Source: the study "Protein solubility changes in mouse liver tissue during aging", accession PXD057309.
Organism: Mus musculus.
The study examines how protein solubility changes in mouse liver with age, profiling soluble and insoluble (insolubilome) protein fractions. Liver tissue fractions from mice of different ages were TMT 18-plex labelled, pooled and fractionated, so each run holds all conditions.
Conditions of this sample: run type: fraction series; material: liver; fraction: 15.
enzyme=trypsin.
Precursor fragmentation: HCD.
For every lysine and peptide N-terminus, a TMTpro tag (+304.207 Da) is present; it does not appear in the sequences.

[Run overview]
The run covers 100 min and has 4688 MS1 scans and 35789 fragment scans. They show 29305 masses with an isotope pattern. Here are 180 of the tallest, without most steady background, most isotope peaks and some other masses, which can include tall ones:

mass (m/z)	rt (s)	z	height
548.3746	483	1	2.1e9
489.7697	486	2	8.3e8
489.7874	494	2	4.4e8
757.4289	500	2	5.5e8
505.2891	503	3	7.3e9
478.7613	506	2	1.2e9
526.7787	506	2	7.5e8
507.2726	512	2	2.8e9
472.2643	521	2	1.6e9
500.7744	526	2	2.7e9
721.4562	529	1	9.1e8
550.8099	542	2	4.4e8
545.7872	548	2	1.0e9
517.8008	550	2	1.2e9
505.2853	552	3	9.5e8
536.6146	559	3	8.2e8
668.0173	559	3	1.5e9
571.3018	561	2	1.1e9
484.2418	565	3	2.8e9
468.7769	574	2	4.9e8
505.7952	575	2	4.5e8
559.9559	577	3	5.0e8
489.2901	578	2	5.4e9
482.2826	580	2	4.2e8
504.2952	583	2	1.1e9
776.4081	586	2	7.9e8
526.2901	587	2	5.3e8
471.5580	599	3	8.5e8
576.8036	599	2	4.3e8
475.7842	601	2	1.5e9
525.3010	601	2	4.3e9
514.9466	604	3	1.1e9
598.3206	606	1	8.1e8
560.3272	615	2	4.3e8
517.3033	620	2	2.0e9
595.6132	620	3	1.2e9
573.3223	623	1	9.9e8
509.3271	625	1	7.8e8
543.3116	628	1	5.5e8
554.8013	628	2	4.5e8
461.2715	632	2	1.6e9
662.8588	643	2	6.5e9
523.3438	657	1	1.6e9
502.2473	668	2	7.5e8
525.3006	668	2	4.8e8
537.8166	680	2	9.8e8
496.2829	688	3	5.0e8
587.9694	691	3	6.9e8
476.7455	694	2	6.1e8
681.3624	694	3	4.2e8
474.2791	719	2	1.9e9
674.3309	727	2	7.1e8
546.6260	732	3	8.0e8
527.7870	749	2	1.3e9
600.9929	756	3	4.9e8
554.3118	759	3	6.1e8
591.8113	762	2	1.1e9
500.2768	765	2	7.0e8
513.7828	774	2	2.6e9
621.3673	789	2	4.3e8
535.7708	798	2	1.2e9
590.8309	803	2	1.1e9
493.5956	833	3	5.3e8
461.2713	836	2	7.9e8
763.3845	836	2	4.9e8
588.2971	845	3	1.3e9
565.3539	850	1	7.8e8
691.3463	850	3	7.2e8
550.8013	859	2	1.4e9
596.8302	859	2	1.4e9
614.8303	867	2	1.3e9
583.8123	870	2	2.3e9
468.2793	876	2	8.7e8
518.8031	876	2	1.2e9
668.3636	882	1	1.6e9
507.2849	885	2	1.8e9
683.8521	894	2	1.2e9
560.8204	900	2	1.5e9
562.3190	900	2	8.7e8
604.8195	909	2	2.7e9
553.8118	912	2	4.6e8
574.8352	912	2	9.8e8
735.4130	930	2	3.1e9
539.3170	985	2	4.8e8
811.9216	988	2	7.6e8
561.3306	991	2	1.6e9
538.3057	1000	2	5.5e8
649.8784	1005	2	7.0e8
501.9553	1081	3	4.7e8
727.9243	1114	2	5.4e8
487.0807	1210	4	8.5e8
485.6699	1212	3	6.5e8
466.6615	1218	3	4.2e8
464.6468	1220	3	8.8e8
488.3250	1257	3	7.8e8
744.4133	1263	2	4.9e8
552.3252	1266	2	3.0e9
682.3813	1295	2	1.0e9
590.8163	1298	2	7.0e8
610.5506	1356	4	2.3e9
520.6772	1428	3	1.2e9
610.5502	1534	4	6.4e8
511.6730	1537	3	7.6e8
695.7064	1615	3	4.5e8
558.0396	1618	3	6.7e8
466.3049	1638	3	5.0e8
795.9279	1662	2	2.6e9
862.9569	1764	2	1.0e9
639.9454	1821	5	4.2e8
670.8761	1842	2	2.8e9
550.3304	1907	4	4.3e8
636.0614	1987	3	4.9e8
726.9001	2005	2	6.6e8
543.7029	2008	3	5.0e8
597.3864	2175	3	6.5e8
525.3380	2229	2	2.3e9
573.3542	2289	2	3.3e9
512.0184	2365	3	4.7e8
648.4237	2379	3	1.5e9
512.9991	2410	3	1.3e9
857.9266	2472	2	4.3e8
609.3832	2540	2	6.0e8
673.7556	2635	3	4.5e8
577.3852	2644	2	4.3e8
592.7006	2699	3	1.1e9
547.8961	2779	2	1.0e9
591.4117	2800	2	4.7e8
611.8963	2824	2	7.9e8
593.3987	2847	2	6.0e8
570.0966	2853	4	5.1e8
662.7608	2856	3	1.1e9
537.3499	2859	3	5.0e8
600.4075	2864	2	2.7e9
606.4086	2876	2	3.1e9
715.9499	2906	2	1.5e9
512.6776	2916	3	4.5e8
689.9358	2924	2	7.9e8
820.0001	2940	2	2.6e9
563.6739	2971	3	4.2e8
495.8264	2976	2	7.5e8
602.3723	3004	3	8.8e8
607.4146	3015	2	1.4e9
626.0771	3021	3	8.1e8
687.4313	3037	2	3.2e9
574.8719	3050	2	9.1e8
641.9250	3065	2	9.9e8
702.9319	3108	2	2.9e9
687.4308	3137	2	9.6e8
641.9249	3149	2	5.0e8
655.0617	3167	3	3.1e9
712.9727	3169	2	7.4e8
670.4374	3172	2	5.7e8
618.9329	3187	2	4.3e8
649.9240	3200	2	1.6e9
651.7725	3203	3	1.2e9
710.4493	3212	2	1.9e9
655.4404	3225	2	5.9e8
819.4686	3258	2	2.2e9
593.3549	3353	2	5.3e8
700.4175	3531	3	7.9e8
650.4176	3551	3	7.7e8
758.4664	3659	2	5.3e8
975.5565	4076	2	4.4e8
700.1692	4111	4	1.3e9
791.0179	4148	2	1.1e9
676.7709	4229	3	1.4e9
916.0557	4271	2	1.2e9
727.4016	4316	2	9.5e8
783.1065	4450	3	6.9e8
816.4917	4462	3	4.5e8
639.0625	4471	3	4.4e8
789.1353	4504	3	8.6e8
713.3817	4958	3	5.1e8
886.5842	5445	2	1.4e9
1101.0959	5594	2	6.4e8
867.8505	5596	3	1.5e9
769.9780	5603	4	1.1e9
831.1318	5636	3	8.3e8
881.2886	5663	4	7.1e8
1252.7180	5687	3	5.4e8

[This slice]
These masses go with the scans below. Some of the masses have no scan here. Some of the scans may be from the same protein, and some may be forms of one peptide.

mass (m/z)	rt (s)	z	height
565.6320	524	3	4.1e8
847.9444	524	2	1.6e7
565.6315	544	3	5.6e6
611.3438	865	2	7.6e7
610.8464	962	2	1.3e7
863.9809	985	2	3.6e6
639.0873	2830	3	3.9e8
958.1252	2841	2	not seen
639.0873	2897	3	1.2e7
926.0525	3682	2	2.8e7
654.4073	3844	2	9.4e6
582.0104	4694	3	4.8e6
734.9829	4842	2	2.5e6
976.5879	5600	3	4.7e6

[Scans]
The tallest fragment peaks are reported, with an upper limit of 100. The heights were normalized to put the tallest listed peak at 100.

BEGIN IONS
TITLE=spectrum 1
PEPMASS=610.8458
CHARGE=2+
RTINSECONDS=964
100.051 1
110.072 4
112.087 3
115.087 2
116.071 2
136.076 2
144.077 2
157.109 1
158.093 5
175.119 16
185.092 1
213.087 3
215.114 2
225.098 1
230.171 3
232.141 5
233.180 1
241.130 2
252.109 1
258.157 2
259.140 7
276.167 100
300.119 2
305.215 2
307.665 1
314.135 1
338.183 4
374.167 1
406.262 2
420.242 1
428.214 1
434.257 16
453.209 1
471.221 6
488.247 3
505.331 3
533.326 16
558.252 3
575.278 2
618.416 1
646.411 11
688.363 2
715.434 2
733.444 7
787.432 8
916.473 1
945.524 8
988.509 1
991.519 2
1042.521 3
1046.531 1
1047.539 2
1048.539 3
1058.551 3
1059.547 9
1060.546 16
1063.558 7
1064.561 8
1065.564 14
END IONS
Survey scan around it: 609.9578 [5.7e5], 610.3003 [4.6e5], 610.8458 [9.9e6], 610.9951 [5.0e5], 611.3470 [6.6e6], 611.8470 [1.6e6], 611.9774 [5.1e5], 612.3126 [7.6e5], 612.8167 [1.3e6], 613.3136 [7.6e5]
Rank 1: EVISPDTR - 99%
Fragment assignments: [(112.087, "imm R-NH3"), (157.109, "y(1)-H2O"), (158.093, "y(1)-NH3"), (175.119, "y(1)"), (185.092, "int(SP)"), (213.087, "int(PD)"), (258.157, "y(2)-H2O"), (259.140, "y(2)-NH3"), (276.167, "y(2)"), (300.119, "int(SPD)"), (305.215, "whole tag"), (314.135, "int(PDT)"), (374.167, "y(3)-NH3"), (406.262, "a(1)"), (434.257, "b(1)"), (471.221, "y(4)-NH3"), (488.247, "y(4)"), (505.331, "a(2)"), (533.326, "b(2)"), (558.252, "y(5)-NH3"), (575.278, "y(5)"), (618.416, "a(3)"), (646.411, "b(3)"), (688.363, "y(6)"), (715.434, "b(4)-H2O"), (733.444, "b(4)"), (787.432, "y(7)"), (945.524, "b(6)")]

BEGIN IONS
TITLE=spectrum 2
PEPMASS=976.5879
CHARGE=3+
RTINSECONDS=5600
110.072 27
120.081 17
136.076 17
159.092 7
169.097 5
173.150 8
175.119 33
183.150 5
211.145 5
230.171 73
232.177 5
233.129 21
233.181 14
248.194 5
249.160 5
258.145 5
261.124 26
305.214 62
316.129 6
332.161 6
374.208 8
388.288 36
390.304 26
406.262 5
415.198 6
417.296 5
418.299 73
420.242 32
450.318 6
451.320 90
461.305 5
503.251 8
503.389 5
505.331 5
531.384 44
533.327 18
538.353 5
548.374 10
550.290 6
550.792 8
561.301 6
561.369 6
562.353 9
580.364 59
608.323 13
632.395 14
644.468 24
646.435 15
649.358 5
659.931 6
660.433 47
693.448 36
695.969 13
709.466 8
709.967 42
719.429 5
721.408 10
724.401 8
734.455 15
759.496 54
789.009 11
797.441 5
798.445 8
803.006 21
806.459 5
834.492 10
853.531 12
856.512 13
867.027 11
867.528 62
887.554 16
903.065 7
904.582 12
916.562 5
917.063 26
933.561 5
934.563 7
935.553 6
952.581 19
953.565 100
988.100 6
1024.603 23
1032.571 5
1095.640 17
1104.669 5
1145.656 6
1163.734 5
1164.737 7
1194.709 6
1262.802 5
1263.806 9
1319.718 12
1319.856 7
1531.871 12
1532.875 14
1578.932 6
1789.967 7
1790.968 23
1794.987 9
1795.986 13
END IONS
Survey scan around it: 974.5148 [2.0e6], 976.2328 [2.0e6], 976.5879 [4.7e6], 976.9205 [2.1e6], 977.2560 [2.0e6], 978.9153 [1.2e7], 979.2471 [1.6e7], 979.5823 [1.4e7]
Rank 1: LLLDQKVWEVAAPYIEK - 99%
Fragment assignments: [(136.076, "imm Y"), (159.092, "imm W"), (169.097, "int(AP)"), (233.129, "int(PY-CO)"), (261.124, "int(PY)"), (305.214, "whole tag"), (316.129, "int(WE)"), (332.161, "int(APY)"), (374.208, "int(PYI)"), (390.304, "a(1)"), (415.198, "int(VWE)"), (418.299, "b(1)"), (420.242, "y(4)-NH3++"), (451.320, "y(1)"), (503.251, "int(PYIE)"), (503.389, "a(2)"), (531.384, "b(2)"), (561.369, "int(QK)"), (562.353, "y(2)-H2O"), (580.364, "y(2)"), (644.468, "b(3)"), (660.433, "b(6)++"), (693.448, "y(3)"), (709.967, "b(7)++"), (759.496, "b(4)"), (803.006, "b(8)++"), (856.512, "y(4)"), (867.528, "b(9)++"), (887.554, "b(5)"), (917.063, "b(10)++"), (935.553, "y(5)-H2O"), (952.581, "b(11)++"), (953.565, "y(5)"), (988.100, "b(12)++"), (1024.603, "y(6)"), (1095.640, "y(7)"), (1194.709, "y(8)"), (1319.856, "b(6)")]

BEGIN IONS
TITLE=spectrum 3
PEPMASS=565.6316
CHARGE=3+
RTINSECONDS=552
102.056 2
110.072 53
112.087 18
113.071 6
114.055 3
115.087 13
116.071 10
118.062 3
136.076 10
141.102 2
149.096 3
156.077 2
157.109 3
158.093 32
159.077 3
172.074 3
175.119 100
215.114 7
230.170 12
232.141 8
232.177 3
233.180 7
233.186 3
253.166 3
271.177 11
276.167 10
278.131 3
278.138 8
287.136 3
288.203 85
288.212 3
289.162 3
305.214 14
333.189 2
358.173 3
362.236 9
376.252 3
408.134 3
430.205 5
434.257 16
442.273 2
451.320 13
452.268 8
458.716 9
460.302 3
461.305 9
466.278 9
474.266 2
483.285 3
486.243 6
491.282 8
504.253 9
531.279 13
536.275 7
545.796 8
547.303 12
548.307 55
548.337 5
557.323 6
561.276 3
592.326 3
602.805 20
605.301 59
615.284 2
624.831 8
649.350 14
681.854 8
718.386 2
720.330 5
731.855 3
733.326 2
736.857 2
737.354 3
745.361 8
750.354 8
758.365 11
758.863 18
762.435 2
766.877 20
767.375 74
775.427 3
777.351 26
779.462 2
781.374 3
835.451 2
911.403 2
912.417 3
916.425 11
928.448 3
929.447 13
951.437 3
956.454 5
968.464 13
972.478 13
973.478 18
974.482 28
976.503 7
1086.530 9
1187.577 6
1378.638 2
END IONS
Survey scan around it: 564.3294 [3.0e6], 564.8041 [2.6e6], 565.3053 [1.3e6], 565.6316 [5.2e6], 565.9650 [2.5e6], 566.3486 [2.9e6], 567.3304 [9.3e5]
Rank 1: GETGLRGDTGNTGR - 99%
Fragment assignments: [(102.056, "imm E"), (112.087, "imm R-NH3"), (157.109, "y(1)-H2O"), (158.093, "y(1)-NH3"), (175.119, "y(1)"), (215.114, "y(2)-NH3"), (232.141, "y(2)"), (305.214, "whole tag"), (333.189, "y(3)"), (362.236, "b(1)"), (430.205, "y(4)-NH3"), (458.716, "y(9)-NH3++"), (486.243, "y(5)-H2O"), (491.282, "b(2)"), (504.253, "y(5)"), (545.796, "b(8)++"), (592.326, "b(3)"), (602.805, "y(12)++"), (605.301, "y(6)"), (624.831, "b(10)++"), (649.350, "b(4)"), (681.854, "b(11)++"), (720.330, "y(7)"), (762.435, "b(5)"), (777.351, "y(8)"), (916.425, "y(9)-NH3"), (1086.530, "y(11)-NH3"), (1187.577, "y(12)-NH3")]

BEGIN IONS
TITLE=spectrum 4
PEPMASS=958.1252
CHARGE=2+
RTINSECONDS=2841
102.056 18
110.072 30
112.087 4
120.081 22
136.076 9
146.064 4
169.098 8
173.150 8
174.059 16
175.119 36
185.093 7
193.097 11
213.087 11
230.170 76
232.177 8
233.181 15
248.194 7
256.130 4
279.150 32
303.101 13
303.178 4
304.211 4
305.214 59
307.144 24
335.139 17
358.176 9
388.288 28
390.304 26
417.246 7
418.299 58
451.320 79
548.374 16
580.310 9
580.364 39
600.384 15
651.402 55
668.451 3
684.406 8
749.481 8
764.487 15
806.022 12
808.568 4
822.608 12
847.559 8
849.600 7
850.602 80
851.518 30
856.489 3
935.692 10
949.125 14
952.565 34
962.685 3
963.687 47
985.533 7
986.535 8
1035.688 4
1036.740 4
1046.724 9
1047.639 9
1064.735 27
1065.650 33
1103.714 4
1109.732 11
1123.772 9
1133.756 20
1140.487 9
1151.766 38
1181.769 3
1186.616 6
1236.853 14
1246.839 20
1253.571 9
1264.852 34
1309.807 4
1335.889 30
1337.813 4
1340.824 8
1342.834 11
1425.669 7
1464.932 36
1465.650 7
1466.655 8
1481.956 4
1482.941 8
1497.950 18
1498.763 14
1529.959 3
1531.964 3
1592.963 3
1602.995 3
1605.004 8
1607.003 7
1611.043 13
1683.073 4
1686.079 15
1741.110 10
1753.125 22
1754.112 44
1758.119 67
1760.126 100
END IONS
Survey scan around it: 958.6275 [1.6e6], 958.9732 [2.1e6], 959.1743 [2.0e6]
Rank 1: IKLTSIAEK - 99%
Fragment assignments: [(102.056, "imm E"), (305.214, "whole tag"), (390.304, "a(1)"), (418.299, "b(1)"), (451.320, "y(1)"), (580.364, "y(2)"), (651.402, "y(3)"), (668.451, "b(7)++"), (749.481, "y(8)++"), (764.487, "y(4)"), (822.608, "a(2)"), (850.602, "b(2)"), (851.518, "y(5)"), (935.692, "a(3)"), (949.125, "precursor-H2O++"), (952.565, "y(6)"), (963.687, "b(3)"), (1036.740, "a(4)"), (1046.724, "b(4)-H2O"), (1047.639, "y(7)-H2O"), (1064.735, "b(4)"), (1065.650, "y(7)"), (1123.772, "a(5)"), (1133.756, "b(5)-H2O"), (1151.766, "b(5)"), (1236.853, "a(6)"), (1246.839, "b(6)-H2O"), (1264.852, "b(6)"), (1335.889, "b(7)"), (1464.932, "b(8)"), (1497.950, "y(8)")]

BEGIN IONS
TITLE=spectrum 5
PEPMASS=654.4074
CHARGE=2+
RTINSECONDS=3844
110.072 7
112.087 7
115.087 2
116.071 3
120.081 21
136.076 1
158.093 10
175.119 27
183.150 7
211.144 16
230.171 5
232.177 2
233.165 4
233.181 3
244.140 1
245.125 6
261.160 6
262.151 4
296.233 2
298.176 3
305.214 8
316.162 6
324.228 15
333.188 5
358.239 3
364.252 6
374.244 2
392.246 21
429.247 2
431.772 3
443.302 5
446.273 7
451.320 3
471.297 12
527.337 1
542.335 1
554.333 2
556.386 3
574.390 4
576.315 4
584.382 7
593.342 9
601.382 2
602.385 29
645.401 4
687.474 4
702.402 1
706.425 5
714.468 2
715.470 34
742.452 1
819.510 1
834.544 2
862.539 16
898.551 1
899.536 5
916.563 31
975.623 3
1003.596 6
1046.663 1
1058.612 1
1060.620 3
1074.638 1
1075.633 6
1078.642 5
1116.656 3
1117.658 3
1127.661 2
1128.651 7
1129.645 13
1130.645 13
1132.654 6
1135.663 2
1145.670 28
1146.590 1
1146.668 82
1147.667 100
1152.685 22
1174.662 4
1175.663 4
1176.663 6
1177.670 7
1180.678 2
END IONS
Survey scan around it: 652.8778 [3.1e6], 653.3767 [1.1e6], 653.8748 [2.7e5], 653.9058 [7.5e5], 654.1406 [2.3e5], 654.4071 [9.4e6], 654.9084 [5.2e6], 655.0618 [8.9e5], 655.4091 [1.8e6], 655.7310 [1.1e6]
Rank 1: SPLIFLASR - 99%
Fragment assignments: [(112.087, "imm R-NH3"), (120.081, "imm F"), (158.093, "y(1)-NH3"), (175.119, "y(1)"), (244.140, "y(2)-H2O"), (245.125, "y(2)-NH3"), (262.151, "y(2)"), (305.214, "whole tag"), (316.162, "y(3)-NH3"), (324.228, "int(PLI)"), (333.188, "y(3)"), (364.252, "a(1)"), (374.244, "int(LIF)"), (392.246, "b(1)"), (429.247, "y(4)-NH3"), (446.273, "y(4)"), (471.297, "int(PLIF)"), (574.390, "a(3)"), (576.315, "y(5)-NH3"), (584.382, "int(PLIFL)"), (593.342, "y(5)"), (602.385, "b(3)"), (645.401, "precursor-H2O++"), (687.474, "a(4)"), (706.425, "y(6)"), (715.470, "b(4)"), (819.510, "y(7)"), (834.544, "a(5)"), (862.539, "b(5)"), (898.551, "y(8)-H2O"), (899.536, "y(8)-NH3"), (916.563, "y(8)"), (975.623, "b(6)"), (1046.663, "b(7)")]

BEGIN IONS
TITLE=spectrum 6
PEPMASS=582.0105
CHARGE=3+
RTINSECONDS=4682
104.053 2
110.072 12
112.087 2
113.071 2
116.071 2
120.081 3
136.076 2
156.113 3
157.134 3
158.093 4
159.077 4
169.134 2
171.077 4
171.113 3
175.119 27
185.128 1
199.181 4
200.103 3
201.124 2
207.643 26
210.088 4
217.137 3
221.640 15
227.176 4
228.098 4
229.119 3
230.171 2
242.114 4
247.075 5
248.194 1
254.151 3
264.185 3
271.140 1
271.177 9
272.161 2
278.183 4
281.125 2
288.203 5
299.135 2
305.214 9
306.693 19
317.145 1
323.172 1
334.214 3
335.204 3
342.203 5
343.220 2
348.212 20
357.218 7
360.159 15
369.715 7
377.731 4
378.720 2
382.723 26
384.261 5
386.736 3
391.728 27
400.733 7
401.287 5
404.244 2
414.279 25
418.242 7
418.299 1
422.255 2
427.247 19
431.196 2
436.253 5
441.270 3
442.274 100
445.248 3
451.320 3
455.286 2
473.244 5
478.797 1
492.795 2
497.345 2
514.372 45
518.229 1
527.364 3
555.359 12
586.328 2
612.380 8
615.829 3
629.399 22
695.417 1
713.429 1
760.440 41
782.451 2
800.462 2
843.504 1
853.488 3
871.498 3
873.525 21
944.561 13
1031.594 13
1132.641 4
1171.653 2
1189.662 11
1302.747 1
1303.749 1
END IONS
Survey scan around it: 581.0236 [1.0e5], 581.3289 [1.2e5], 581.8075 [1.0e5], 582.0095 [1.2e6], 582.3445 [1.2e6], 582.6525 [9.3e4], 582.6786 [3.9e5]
Rank 1: HIGTSAIMDLLLR - 50% / HIGTSALMDLLLR - 50%
These differ only by I and L, which have the same mass.
Fragment assignments under the best match: [(104.053, "imm M"), (110.072, "imm H"), (112.087, "imm R-NH3"), (157.134, "int(AI-CO)"), (158.093, "y(1)-NH3"), (159.077, "int(GT)"), (171.113, "int(IG)"), (175.119, "y(1)"), (185.128, "int(AI)"), (199.181, "int(LL-CO)"), (201.124, "int(DL-CO)"), (221.640, "b(1)++"), (227.176, "int(LL)"), (229.119, "int(DL)"), (247.075, "int(MD)"), (254.151, "int(IGT-H2O)"), (271.177, "y(2)-NH3"), (272.161, "int(IGT)"), (278.183, "b(2)++"), (288.203, "y(2)"), (305.214, "whole tag"), (306.693, "b(3)++"), (317.145, "int(GTSA)"), (342.203, "int(DLL)"), (348.212, "b(4)-H2O++"), (357.218, "b(4)++"), (360.159, "int(IMD)"), (384.261, "y(3)-NH3"), (391.728, "b(5)-H2O++"), (400.733, "b(5)++"), (401.287, "y(3)"), (414.279, "a(1)"), (427.247, "b(6)-H2O++"), (431.196, "int(AIMD)"), (436.253, "b(6)++"), (442.274, "b(1)"), (455.286, "int(DLLL)"), (473.244, "int(IMDL)"), (492.795, "b(7)++"), (497.345, "y(4)-NH3"), (514.372, "y(4)"), (527.364, "a(2)"), (555.359, "b(2)"), (586.328, "y(11)-H2O++"), (612.380, "b(3)"), (615.829, "b(9)++"), (629.399, "y(5)"), (695.417, "b(4)-H2O"), (713.429, "b(4)"), (760.440, "y(6)"), (782.451, "b(5)-H2O"), (800.462, "b(5)"), (843.504, "a(6)"), (853.488, "b(6)-H2O"), (871.498, "b(6)"), (873.525, "y(7)"), (944.561, "y(8)"), (1031.594, "y(9)"), (1132.641, "y(10)"), (1171.653, "y(11)-H2O"), (1189.662, "y(11)"), (1302.747, "y(12)"), (1303.749, "y(12) M+1")]

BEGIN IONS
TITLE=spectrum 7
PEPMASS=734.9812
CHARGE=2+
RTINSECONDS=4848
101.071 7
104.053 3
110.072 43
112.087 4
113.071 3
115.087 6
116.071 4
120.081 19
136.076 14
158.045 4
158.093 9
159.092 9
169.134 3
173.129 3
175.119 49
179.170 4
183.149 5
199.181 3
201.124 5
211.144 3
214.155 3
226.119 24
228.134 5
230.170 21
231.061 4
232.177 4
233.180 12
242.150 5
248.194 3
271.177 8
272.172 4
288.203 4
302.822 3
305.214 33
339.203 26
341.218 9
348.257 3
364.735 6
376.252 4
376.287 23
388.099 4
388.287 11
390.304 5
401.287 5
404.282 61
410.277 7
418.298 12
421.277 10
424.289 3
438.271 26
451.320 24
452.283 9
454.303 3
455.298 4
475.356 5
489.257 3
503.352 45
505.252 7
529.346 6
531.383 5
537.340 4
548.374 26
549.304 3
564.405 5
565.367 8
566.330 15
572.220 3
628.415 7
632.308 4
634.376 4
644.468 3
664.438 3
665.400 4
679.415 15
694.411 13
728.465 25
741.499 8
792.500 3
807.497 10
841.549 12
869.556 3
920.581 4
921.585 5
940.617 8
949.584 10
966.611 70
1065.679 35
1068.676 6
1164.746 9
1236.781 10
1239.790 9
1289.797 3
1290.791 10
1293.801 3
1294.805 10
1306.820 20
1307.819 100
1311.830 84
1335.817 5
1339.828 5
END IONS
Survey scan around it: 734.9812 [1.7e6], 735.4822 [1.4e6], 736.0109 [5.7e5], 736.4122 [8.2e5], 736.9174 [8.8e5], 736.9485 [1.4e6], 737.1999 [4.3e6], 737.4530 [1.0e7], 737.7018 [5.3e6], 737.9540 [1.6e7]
Rank 1: VVPQLVQILR - 99%
Fragment assignments: [(101.071, "imm Q"), (112.087, "imm R-NH3"), (158.093, "y(1)-NH3"), (175.119, "y(1)"), (271.177, "y(2)-NH3"), (288.203, "y(2)"), (305.214, "whole tag"), (339.203, "int(PQL)"), (341.218, "int(QLV)"), (376.287, "a(1)"), (401.287, "y(3)"), (404.282, "b(1)"), (438.271, "int(VPQL)"), (454.303, "int(LVQI)"), (475.356, "a(2)"), (503.352, "b(2)"), (529.346, "y(4)"), (566.330, "int(PQLVQ)"), (628.415, "y(5)"), (679.415, "int(PQLVQI)"), (728.465, "b(4)"), (741.499, "y(6)"), (841.549, "b(5)"), (869.556, "y(7)"), (940.617, "b(6)"), (949.584, "y(8)-NH3"), (966.611, "y(8)"), (1065.679, "y(9)"), (1068.676, "b(7)")]

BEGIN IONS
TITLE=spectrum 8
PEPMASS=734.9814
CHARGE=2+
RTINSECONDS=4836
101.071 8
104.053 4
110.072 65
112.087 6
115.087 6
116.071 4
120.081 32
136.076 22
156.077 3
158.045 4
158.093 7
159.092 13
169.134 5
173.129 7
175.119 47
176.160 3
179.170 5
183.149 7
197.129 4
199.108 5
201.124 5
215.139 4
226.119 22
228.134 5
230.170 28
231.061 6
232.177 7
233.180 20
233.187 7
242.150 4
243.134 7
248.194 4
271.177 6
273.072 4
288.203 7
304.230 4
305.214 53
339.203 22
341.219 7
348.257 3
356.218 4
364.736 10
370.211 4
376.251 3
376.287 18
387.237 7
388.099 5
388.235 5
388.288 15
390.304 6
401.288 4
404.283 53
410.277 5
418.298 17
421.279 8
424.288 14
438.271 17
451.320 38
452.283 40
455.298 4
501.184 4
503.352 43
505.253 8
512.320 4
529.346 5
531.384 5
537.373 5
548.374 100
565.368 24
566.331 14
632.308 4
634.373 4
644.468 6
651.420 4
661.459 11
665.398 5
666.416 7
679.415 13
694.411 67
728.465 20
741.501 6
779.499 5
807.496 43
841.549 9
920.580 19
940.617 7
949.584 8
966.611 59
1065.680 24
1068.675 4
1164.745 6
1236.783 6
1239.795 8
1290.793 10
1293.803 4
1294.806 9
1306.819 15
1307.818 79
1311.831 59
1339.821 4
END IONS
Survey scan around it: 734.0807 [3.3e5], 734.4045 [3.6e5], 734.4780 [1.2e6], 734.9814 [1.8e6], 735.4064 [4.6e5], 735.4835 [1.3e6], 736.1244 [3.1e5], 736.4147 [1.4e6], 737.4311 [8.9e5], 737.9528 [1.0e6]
Same precursor as scan 7 and at about the same time. Recurring here: scan 7's b(7), y(1), y(2), y(3), y(4), y(6), y(8) and y(9).
Rank 1: VVPQLVQILR - 99%
Fragment assignments: [(101.071, "imm Q"), (112.087, "imm R-NH3"), (158.093, "y(1)-NH3"), (175.119, "y(1)"), (271.177, "y(2)-NH3"), (288.203, "y(2)"), (305.214, "whole tag"), (339.203, "int(PQL)"), (341.219, "int(QLV)"), (376.287, "a(1)"), (401.288, "y(3)"), (404.283, "b(1)"), (438.271, "int(VPQL)"), (503.352, "b(2)"), (512.320, "y(4)-NH3"), (529.346, "y(4)"), (566.331, "int(PQLVQ)"), (679.415, "int(PQLVQI)"), (728.465, "b(4)"), (741.501, "y(6)"), (841.549, "b(5)"), (940.617, "b(6)"), (949.584, "y(8)-NH3"), (966.611, "y(8)"), (1065.680, "y(9)"), (1068.675, "b(7)")]

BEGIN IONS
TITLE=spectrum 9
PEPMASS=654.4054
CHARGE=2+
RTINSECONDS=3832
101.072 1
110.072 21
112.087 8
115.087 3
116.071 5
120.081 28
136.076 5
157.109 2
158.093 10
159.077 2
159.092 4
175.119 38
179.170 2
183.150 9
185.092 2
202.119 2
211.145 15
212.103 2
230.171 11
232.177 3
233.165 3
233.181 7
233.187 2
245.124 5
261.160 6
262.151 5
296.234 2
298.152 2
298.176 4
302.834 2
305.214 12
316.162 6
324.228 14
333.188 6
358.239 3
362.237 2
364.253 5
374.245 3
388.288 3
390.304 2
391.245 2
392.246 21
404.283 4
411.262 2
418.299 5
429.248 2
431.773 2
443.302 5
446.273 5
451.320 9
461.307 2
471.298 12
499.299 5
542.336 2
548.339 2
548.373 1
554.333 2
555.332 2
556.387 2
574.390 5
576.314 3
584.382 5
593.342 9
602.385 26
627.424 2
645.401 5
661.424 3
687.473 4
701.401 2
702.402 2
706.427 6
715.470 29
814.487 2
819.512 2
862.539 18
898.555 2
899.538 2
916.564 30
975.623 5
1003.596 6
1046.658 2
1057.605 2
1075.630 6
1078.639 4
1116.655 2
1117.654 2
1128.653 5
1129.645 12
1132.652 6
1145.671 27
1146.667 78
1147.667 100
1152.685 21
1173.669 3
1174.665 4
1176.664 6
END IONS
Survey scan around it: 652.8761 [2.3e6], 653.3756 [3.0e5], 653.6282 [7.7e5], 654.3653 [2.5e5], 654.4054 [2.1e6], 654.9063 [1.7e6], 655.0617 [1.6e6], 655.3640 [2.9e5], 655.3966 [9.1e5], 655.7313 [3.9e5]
Same precursor as scan 5 and at about the same time. The peaks in common include scan 5's y(1), y(2), y(3), y(4), y(5), y(6), y(7) and y(8).
Rank 1: SPLIFLASR - 99%
Fragment assignments: [(112.087, "imm R-NH3"), (120.081, "imm F"), (157.109, "y(1)-H2O"), (158.093, "y(1)-NH3"), (175.119, "y(1)"), (245.124, "y(2)-NH3"), (262.151, "y(2)"), (305.214, "whole tag"), (316.162, "y(3)-NH3"), (324.228, "int(PLI)"), (333.188, "y(3)"), (364.253, "a(1)"), (374.245, "int(LIF)"), (392.246, "b(1)"), (429.248, "y(4)-NH3"), (446.273, "y(4)"), (461.307, "a(2)"), (471.298, "int(PLIF)"), (574.390, "a(3)"), (576.314, "y(5)-NH3"), (584.382, "int(PLIFL)"), (593.342, "y(5)"), (602.385, "b(3)"), (645.401, "precursor-H2O++"), (687.473, "a(4)"), (706.427, "y(6)"), (715.470, "b(4)"), (819.512, "y(7)"), (862.539, "b(5)"), (898.555, "y(8)-H2O"), (899.538, "y(8)-NH3"), (916.564, "y(8)"), (975.623, "b(6)"), (1046.658, "b(7)")]

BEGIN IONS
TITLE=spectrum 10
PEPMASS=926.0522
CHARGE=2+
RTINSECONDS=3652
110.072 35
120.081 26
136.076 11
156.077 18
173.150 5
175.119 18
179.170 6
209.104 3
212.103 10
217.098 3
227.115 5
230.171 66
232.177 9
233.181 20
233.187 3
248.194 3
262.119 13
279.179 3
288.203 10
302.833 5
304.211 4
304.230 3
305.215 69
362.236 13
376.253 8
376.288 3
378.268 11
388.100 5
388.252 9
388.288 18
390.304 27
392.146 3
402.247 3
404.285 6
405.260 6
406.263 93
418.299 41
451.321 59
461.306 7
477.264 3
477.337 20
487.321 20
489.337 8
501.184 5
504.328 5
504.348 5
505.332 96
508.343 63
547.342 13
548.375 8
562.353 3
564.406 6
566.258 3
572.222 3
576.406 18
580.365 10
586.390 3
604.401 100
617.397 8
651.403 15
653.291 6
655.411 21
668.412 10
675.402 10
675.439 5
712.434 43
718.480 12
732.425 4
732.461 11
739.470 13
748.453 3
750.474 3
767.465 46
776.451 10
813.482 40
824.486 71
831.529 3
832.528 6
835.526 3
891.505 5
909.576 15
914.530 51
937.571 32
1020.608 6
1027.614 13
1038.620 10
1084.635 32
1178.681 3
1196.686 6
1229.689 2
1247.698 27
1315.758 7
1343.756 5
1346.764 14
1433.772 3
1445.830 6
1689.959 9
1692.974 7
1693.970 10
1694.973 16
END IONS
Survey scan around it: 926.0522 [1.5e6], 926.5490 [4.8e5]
Rank 1: TVVYGITTGFGK - 99%
Fragment assignments: [(120.081, "imm F"), (136.076, "imm Y"), (262.119, "int(GFG)"), (305.215, "whole tag"), (378.268, "a(1)"), (406.263, "b(1)"), (451.321, "y(1)"), (477.337, "a(2)"), (487.321, "b(2)-H2O"), (505.332, "b(2)"), (508.343, "y(2)"), (576.406, "a(3)"), (586.390, "b(3)-H2O"), (604.401, "b(3)"), (655.411, "y(3)"), (712.434, "y(4)"), (739.470, "a(4)"), (767.465, "b(4)"), (813.482, "y(5)"), (824.486, "b(5)"), (909.576, "a(6)"), (914.530, "y(6)"), (937.571, "b(6)"), (1020.608, "b(7)-H2O"), (1027.614, "y(7)"), (1038.620, "b(7)"), (1084.635, "y(8)"), (1178.681, "b(9)-H2O"), (1196.686, "b(9)"), (1229.689, "y(9)-H2O"), (1247.698, "y(9)"), (1315.758, "a(10)"), (1343.756, "b(10)"), (1346.764, "y(10)"), (1445.830, "y(11)")]

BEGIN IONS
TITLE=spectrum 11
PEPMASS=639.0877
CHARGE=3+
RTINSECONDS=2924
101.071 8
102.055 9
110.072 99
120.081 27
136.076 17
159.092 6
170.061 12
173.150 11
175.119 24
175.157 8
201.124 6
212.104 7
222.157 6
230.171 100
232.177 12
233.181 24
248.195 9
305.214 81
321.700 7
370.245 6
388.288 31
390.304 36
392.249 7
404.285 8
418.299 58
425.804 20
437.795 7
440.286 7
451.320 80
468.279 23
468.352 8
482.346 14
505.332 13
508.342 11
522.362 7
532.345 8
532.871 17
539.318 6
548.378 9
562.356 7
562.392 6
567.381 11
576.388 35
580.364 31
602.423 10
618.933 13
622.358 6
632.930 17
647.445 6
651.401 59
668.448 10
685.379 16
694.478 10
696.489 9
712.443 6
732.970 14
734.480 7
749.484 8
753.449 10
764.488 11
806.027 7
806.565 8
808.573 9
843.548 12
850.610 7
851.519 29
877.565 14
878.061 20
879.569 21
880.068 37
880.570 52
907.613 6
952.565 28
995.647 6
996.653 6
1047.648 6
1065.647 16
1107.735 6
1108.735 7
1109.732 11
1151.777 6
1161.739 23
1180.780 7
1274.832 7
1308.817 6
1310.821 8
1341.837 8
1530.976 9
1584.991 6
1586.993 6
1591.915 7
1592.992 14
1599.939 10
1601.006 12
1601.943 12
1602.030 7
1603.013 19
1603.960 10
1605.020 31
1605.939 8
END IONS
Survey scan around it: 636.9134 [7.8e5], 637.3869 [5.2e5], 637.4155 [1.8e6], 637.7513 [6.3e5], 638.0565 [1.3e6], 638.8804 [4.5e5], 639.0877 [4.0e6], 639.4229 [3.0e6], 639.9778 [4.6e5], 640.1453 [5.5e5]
The same neutral mass as scan 4, in a different charge state. The peaks in common include scan 4's y(1), y(2), y(3), y(4), y(5), y(6), y(7) and y(8)++.
Rank 1: IKLTSIAEK - 99%
Fragment assignments: [(102.055, "imm E"), (305.214, "whole tag"), (390.304, "a(1)"), (418.299, "b(1)"), (425.804, "b(2)++"), (451.320, "y(1)"), (468.279, "y(6)-NH3++"), (482.346, "b(3)++"), (532.871, "b(4)++"), (562.356, "y(2)-H2O"), (567.381, "b(5)-H2O++"), (576.388, "b(5)++"), (580.364, "y(2)"), (632.930, "b(6)++"), (647.445, "int(KLT)"), (651.401, "y(3)"), (668.448, "b(7)++"), (732.970, "b(8)++"), (734.480, "int(KLTS)"), (749.484, "y(8)++"), (764.488, "y(4)"), (850.610, "b(2)"), (851.519, "y(5)"), (952.565, "y(6)"), (1047.648, "y(7)-H2O"), (1065.647, "y(7)"), (1151.777, "b(5)")]

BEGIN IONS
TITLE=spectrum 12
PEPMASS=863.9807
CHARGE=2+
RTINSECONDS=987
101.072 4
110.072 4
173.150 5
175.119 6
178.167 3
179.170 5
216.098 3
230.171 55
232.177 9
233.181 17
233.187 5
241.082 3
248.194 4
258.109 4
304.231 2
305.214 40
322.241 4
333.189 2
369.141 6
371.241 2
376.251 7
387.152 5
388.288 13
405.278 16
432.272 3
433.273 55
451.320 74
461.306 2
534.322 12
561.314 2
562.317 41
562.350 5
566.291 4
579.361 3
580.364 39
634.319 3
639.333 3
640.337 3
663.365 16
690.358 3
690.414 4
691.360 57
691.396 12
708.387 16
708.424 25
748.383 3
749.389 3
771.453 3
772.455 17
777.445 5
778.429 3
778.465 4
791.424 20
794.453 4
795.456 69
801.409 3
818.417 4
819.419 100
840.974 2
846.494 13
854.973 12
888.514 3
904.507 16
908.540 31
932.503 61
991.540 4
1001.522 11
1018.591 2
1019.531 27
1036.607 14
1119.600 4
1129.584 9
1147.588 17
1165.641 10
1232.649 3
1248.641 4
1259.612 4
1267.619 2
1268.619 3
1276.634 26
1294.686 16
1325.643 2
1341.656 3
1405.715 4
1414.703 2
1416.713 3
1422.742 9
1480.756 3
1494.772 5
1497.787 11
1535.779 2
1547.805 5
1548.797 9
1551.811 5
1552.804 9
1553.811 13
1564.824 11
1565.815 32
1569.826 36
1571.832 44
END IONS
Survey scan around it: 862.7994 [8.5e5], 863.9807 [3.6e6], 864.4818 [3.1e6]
Rank 1: QEEQLSQEK - 99%
Fragment assignments: [(101.072, "imm Q"), (216.098, "int(SQ)"), (258.109, "int(EQ)"), (305.214, "whole tag"), (369.141, "int(EEQ-H2O)"), (387.152, "int(EEQ)"), (405.278, "a(1)"), (433.273, "b(1)"), (451.320, "y(1)"), (534.322, "a(2)"), (562.317, "b(2)"), (562.350, "y(2)-H2O"), (580.364, "y(2)"), (639.333, "y(8)-NH3++"), (663.365, "a(3)"), (690.414, "y(3)-H2O"), (691.360, "b(3)"), (691.396, "y(3)-NH3"), (708.424, "y(3)"), (777.445, "y(4)-H2O"), (778.429, "y(4)-NH3"), (791.424, "a(4)"), (795.456, "y(4)"), (801.409, "b(4)-H2O"), (819.419, "b(4)"), (854.973, "precursor-H2O++"), (904.507, "a(5)"), (908.540, "y(5)"), (932.503, "b(5)"), (991.540, "a(6)"), (1001.522, "b(6)-H2O"), (1018.591, "y(6)-H2O"), (1019.531, "b(6)"), (1036.607, "y(6)"), (1119.600, "a(7)"), (1129.584, "b(7)-H2O"), (1147.588, "b(7)"), (1165.641, "y(7)"), (1248.641, "a(8)"), (1259.612, "b(8)-NH3"), (1276.634, "b(8)"), (1294.686, "y(8)")]

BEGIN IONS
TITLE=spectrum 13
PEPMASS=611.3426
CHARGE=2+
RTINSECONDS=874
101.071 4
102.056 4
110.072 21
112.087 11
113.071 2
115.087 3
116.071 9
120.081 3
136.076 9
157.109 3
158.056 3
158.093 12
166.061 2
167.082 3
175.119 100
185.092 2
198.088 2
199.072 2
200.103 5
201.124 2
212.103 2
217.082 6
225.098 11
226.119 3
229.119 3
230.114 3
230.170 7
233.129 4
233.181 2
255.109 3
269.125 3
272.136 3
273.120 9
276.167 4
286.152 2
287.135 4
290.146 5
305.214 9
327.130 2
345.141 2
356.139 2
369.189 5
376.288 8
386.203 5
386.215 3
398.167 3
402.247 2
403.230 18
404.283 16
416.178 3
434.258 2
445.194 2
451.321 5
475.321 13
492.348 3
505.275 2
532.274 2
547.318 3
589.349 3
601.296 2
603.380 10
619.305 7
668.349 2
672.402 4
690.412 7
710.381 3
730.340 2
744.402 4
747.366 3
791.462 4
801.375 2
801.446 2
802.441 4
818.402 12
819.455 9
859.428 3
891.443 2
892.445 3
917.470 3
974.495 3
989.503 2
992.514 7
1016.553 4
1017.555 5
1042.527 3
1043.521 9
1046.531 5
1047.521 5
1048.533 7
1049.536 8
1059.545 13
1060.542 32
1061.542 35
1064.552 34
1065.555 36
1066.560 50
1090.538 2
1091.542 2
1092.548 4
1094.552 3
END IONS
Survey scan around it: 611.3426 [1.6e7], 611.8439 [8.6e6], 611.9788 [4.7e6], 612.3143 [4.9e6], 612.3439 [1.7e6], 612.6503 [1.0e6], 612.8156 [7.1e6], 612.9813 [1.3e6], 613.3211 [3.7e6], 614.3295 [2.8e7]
Rank 1: VAQSELDR - 99%
Fragment assignments: [(101.071, "imm Q"), (102.056, "imm E"), (112.087, "imm R-NH3"), (157.109, "y(1)-H2O"), (158.093, "y(1)-NH3"), (175.119, "y(1)"), (269.125, "int(AQS-H2O)"), (272.136, "y(2)-H2O"), (273.120, "y(2)-NH3"), (287.135, "int(AQS)"), (290.146, "y(2)"), (305.214, "whole tag"), (327.130, "int(QSE-H2O)"), (345.141, "int(QSE)"), (376.288, "a(1)"), (386.203, "y(3)-NH3"), (403.230, "y(3)"), (404.283, "b(1)"), (416.178, "int(AQSE)"), (445.194, "int(SELD)"), (475.321, "b(2)"), (532.274, "y(4)"), (601.296, "y(5)-H2O"), (603.380, "b(3)"), (619.305, "y(5)"), (672.402, "b(4)-H2O"), (690.412, "b(4)"), (730.340, "y(6)-NH3"), (747.366, "y(6)"), (791.462, "a(5)"), (801.375, "y(7)-NH3"), (801.446, "b(5)-H2O"), (818.402, "y(7)"), (819.455, "b(5)")]
Likely also present: QNYHQDAEAAINR/3 at m/z 611.98, with y(3) 402.247, b(2) 547.318, b(3) 710.381, y(7) 744.402, y(8) 859.428

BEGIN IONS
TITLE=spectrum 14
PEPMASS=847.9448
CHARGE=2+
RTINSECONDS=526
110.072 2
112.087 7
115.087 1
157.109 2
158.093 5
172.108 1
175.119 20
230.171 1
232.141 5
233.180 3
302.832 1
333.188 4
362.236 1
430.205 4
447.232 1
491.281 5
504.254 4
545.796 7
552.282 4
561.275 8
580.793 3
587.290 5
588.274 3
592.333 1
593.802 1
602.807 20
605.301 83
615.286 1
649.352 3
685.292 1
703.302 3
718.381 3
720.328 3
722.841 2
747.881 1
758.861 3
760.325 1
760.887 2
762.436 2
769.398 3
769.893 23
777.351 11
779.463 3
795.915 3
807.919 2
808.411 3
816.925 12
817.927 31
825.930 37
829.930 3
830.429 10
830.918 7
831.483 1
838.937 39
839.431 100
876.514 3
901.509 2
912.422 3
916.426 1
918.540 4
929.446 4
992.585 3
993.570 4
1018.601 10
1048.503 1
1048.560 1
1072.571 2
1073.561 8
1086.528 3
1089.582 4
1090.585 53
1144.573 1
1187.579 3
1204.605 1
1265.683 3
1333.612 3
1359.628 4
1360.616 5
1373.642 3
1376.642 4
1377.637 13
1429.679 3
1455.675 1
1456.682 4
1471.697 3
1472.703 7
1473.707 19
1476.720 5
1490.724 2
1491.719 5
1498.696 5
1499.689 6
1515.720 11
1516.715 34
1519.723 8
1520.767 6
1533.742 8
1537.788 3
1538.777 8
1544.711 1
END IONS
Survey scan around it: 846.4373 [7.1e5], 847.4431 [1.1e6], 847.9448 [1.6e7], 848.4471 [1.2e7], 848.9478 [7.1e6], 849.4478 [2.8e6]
Same neutral mass as scan 3, at another charge and at about the same time. The peaks in common include scan 3's y(1), y(2), y(3), y(5), y(6), y(7), y(8) and y(12)++.
Rank 1: GETGLRGDTGNTGR - 99%
Fragment assignments: [(112.087, "imm R-NH3"), (157.109, "y(1)-H2O"), (158.093, "y(1)-NH3"), (175.119, "y(1)"), (232.141, "y(2)"), (333.188, "y(3)"), (362.236, "b(1)"), (430.205, "y(4)-NH3"), (447.232, "y(4)"), (491.281, "b(2)"), (504.254, "y(5)"), (545.796, "b(8)++"), (552.282, "y(11)++"), (587.290, "y(6)-H2O"), (588.274, "y(6)-NH3"), (592.333, "b(3)"), (593.802, "y(12)-H2O++"), (602.807, "y(12)++"), (605.301, "y(6)"), (649.352, "b(4)"), (703.302, "y(7)-NH3"), (720.328, "y(7)"), (760.325, "y(8)-NH3"), (760.887, "b(13)++"), (762.436, "b(5)"), (777.351, "y(8)"), (838.937, "precursor-H2O++"), (839.431, "precursor-NH3++"), (901.509, "b(6)-NH3"), (916.426, "y(9)-NH3"), (918.540, "b(6)"), (1072.571, "b(8)-H2O"), (1073.561, "b(8)-NH3"), (1086.528, "y(11)-NH3"), (1090.585, "b(8)"), (1187.579, "y(12)-NH3"), (1204.605, "y(12)"), (1520.767, "b(13)")]

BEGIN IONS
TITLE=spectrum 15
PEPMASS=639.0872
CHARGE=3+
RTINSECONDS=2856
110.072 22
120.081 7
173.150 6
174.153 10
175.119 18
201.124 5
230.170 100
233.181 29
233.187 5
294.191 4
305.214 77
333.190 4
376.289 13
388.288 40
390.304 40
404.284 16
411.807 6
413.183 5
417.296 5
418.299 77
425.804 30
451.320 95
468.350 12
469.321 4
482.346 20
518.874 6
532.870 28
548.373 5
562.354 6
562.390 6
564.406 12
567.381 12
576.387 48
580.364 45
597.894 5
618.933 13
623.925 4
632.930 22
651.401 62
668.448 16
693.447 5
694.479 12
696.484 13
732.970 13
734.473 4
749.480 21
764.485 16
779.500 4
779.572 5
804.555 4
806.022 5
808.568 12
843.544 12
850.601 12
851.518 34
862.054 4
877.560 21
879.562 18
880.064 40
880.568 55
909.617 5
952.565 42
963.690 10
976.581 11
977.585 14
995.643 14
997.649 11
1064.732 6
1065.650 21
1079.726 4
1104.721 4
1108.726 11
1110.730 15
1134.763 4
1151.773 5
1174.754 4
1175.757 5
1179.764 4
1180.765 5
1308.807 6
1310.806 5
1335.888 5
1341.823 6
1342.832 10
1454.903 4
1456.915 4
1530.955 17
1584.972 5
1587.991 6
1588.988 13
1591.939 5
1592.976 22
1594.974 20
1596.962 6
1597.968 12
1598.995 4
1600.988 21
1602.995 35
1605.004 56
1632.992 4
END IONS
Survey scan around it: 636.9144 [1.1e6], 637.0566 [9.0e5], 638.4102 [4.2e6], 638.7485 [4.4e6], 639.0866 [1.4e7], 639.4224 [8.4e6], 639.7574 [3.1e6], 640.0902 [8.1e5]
The same precursor as scan 11. Recurring here: that scan's y(1), y(2), y(3), y(4), y(5), y(6), y(7) and y(8)++.
Rank 1: IKLTSIAEK - 99%
Fragment assignments: [(201.124, "int(SI)"), (305.214, "whole tag"), (390.304, "a(1)"), (417.296, "b(2)-NH3++"), (418.299, "b(1)"), (425.804, "b(2)++"), (451.320, "y(1)"), (482.346, "b(3)++"), (532.870, "b(4)++"), (562.354, "y(2)-H2O"), (567.381, "b(5)-H2O++"), (576.387, "b(5)++"), (580.364, "y(2)"), (623.925, "b(6)-H2O++"), (632.930, "b(6)++"), (651.401, "y(3)"), (668.448, "b(7)++"), (732.970, "b(8)++"), (734.473, "int(KLTS)"), (749.480, "y(8)++"), (764.485, "y(4)"), (850.601, "b(2)"), (851.518, "y(5)"), (952.565, "y(6)"), (963.690, "b(3)"), (1064.732, "b(4)"), (1065.650, "y(7)"), (1151.773, "b(5)"), (1335.888, "b(7)")]

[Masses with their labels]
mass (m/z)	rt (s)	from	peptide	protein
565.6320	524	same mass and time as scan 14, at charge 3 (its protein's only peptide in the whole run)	GETGLRGDTGNTGR	Col1a2 (rests on one peptide)
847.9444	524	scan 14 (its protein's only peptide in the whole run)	GETGLRGDTGNTGR	Col1a2 (rests on one peptide)
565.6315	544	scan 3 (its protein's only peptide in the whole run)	GETGLRGDTGNTGR	Col1a2 (rests on one peptide)
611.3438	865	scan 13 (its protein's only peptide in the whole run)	VAQSELDR	Elmod2 (rests on one peptide)
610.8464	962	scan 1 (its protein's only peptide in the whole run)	EVISPDTR	Cyb5r3 (rests on one peptide)
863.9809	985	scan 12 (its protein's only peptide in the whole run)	QEEQLSQEK	Ap4e1 (rests on one peptide)
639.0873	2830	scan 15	IKLTSIAEK	Hal
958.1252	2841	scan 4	IKLTSIAEK	Hal
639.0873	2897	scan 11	IKLTSIAEK	Hal
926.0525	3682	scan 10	TVVYGITTGFGK	Hal
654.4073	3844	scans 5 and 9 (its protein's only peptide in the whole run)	SPLIFLASR	Gpr39 (rests on one peptide)
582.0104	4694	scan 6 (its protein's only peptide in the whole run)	HIGTSAIMDLLLR (I or L uncertain)	Ppp6r1 (or a close relative) (rests on one peptide)
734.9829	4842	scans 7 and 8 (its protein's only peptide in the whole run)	VVPQLVQILR	Ap1g2 (rests on one peptide)
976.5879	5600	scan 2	LLLDQKVWEVAAPYIEK	Hal

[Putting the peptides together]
- Scans 2, 4, 10, 11 and 15: 3 peptides of Histidine ammonia-lyase (Hal, P35492). These scans cover residues 136-144, 161-172 and 606-622 of its 657 residues.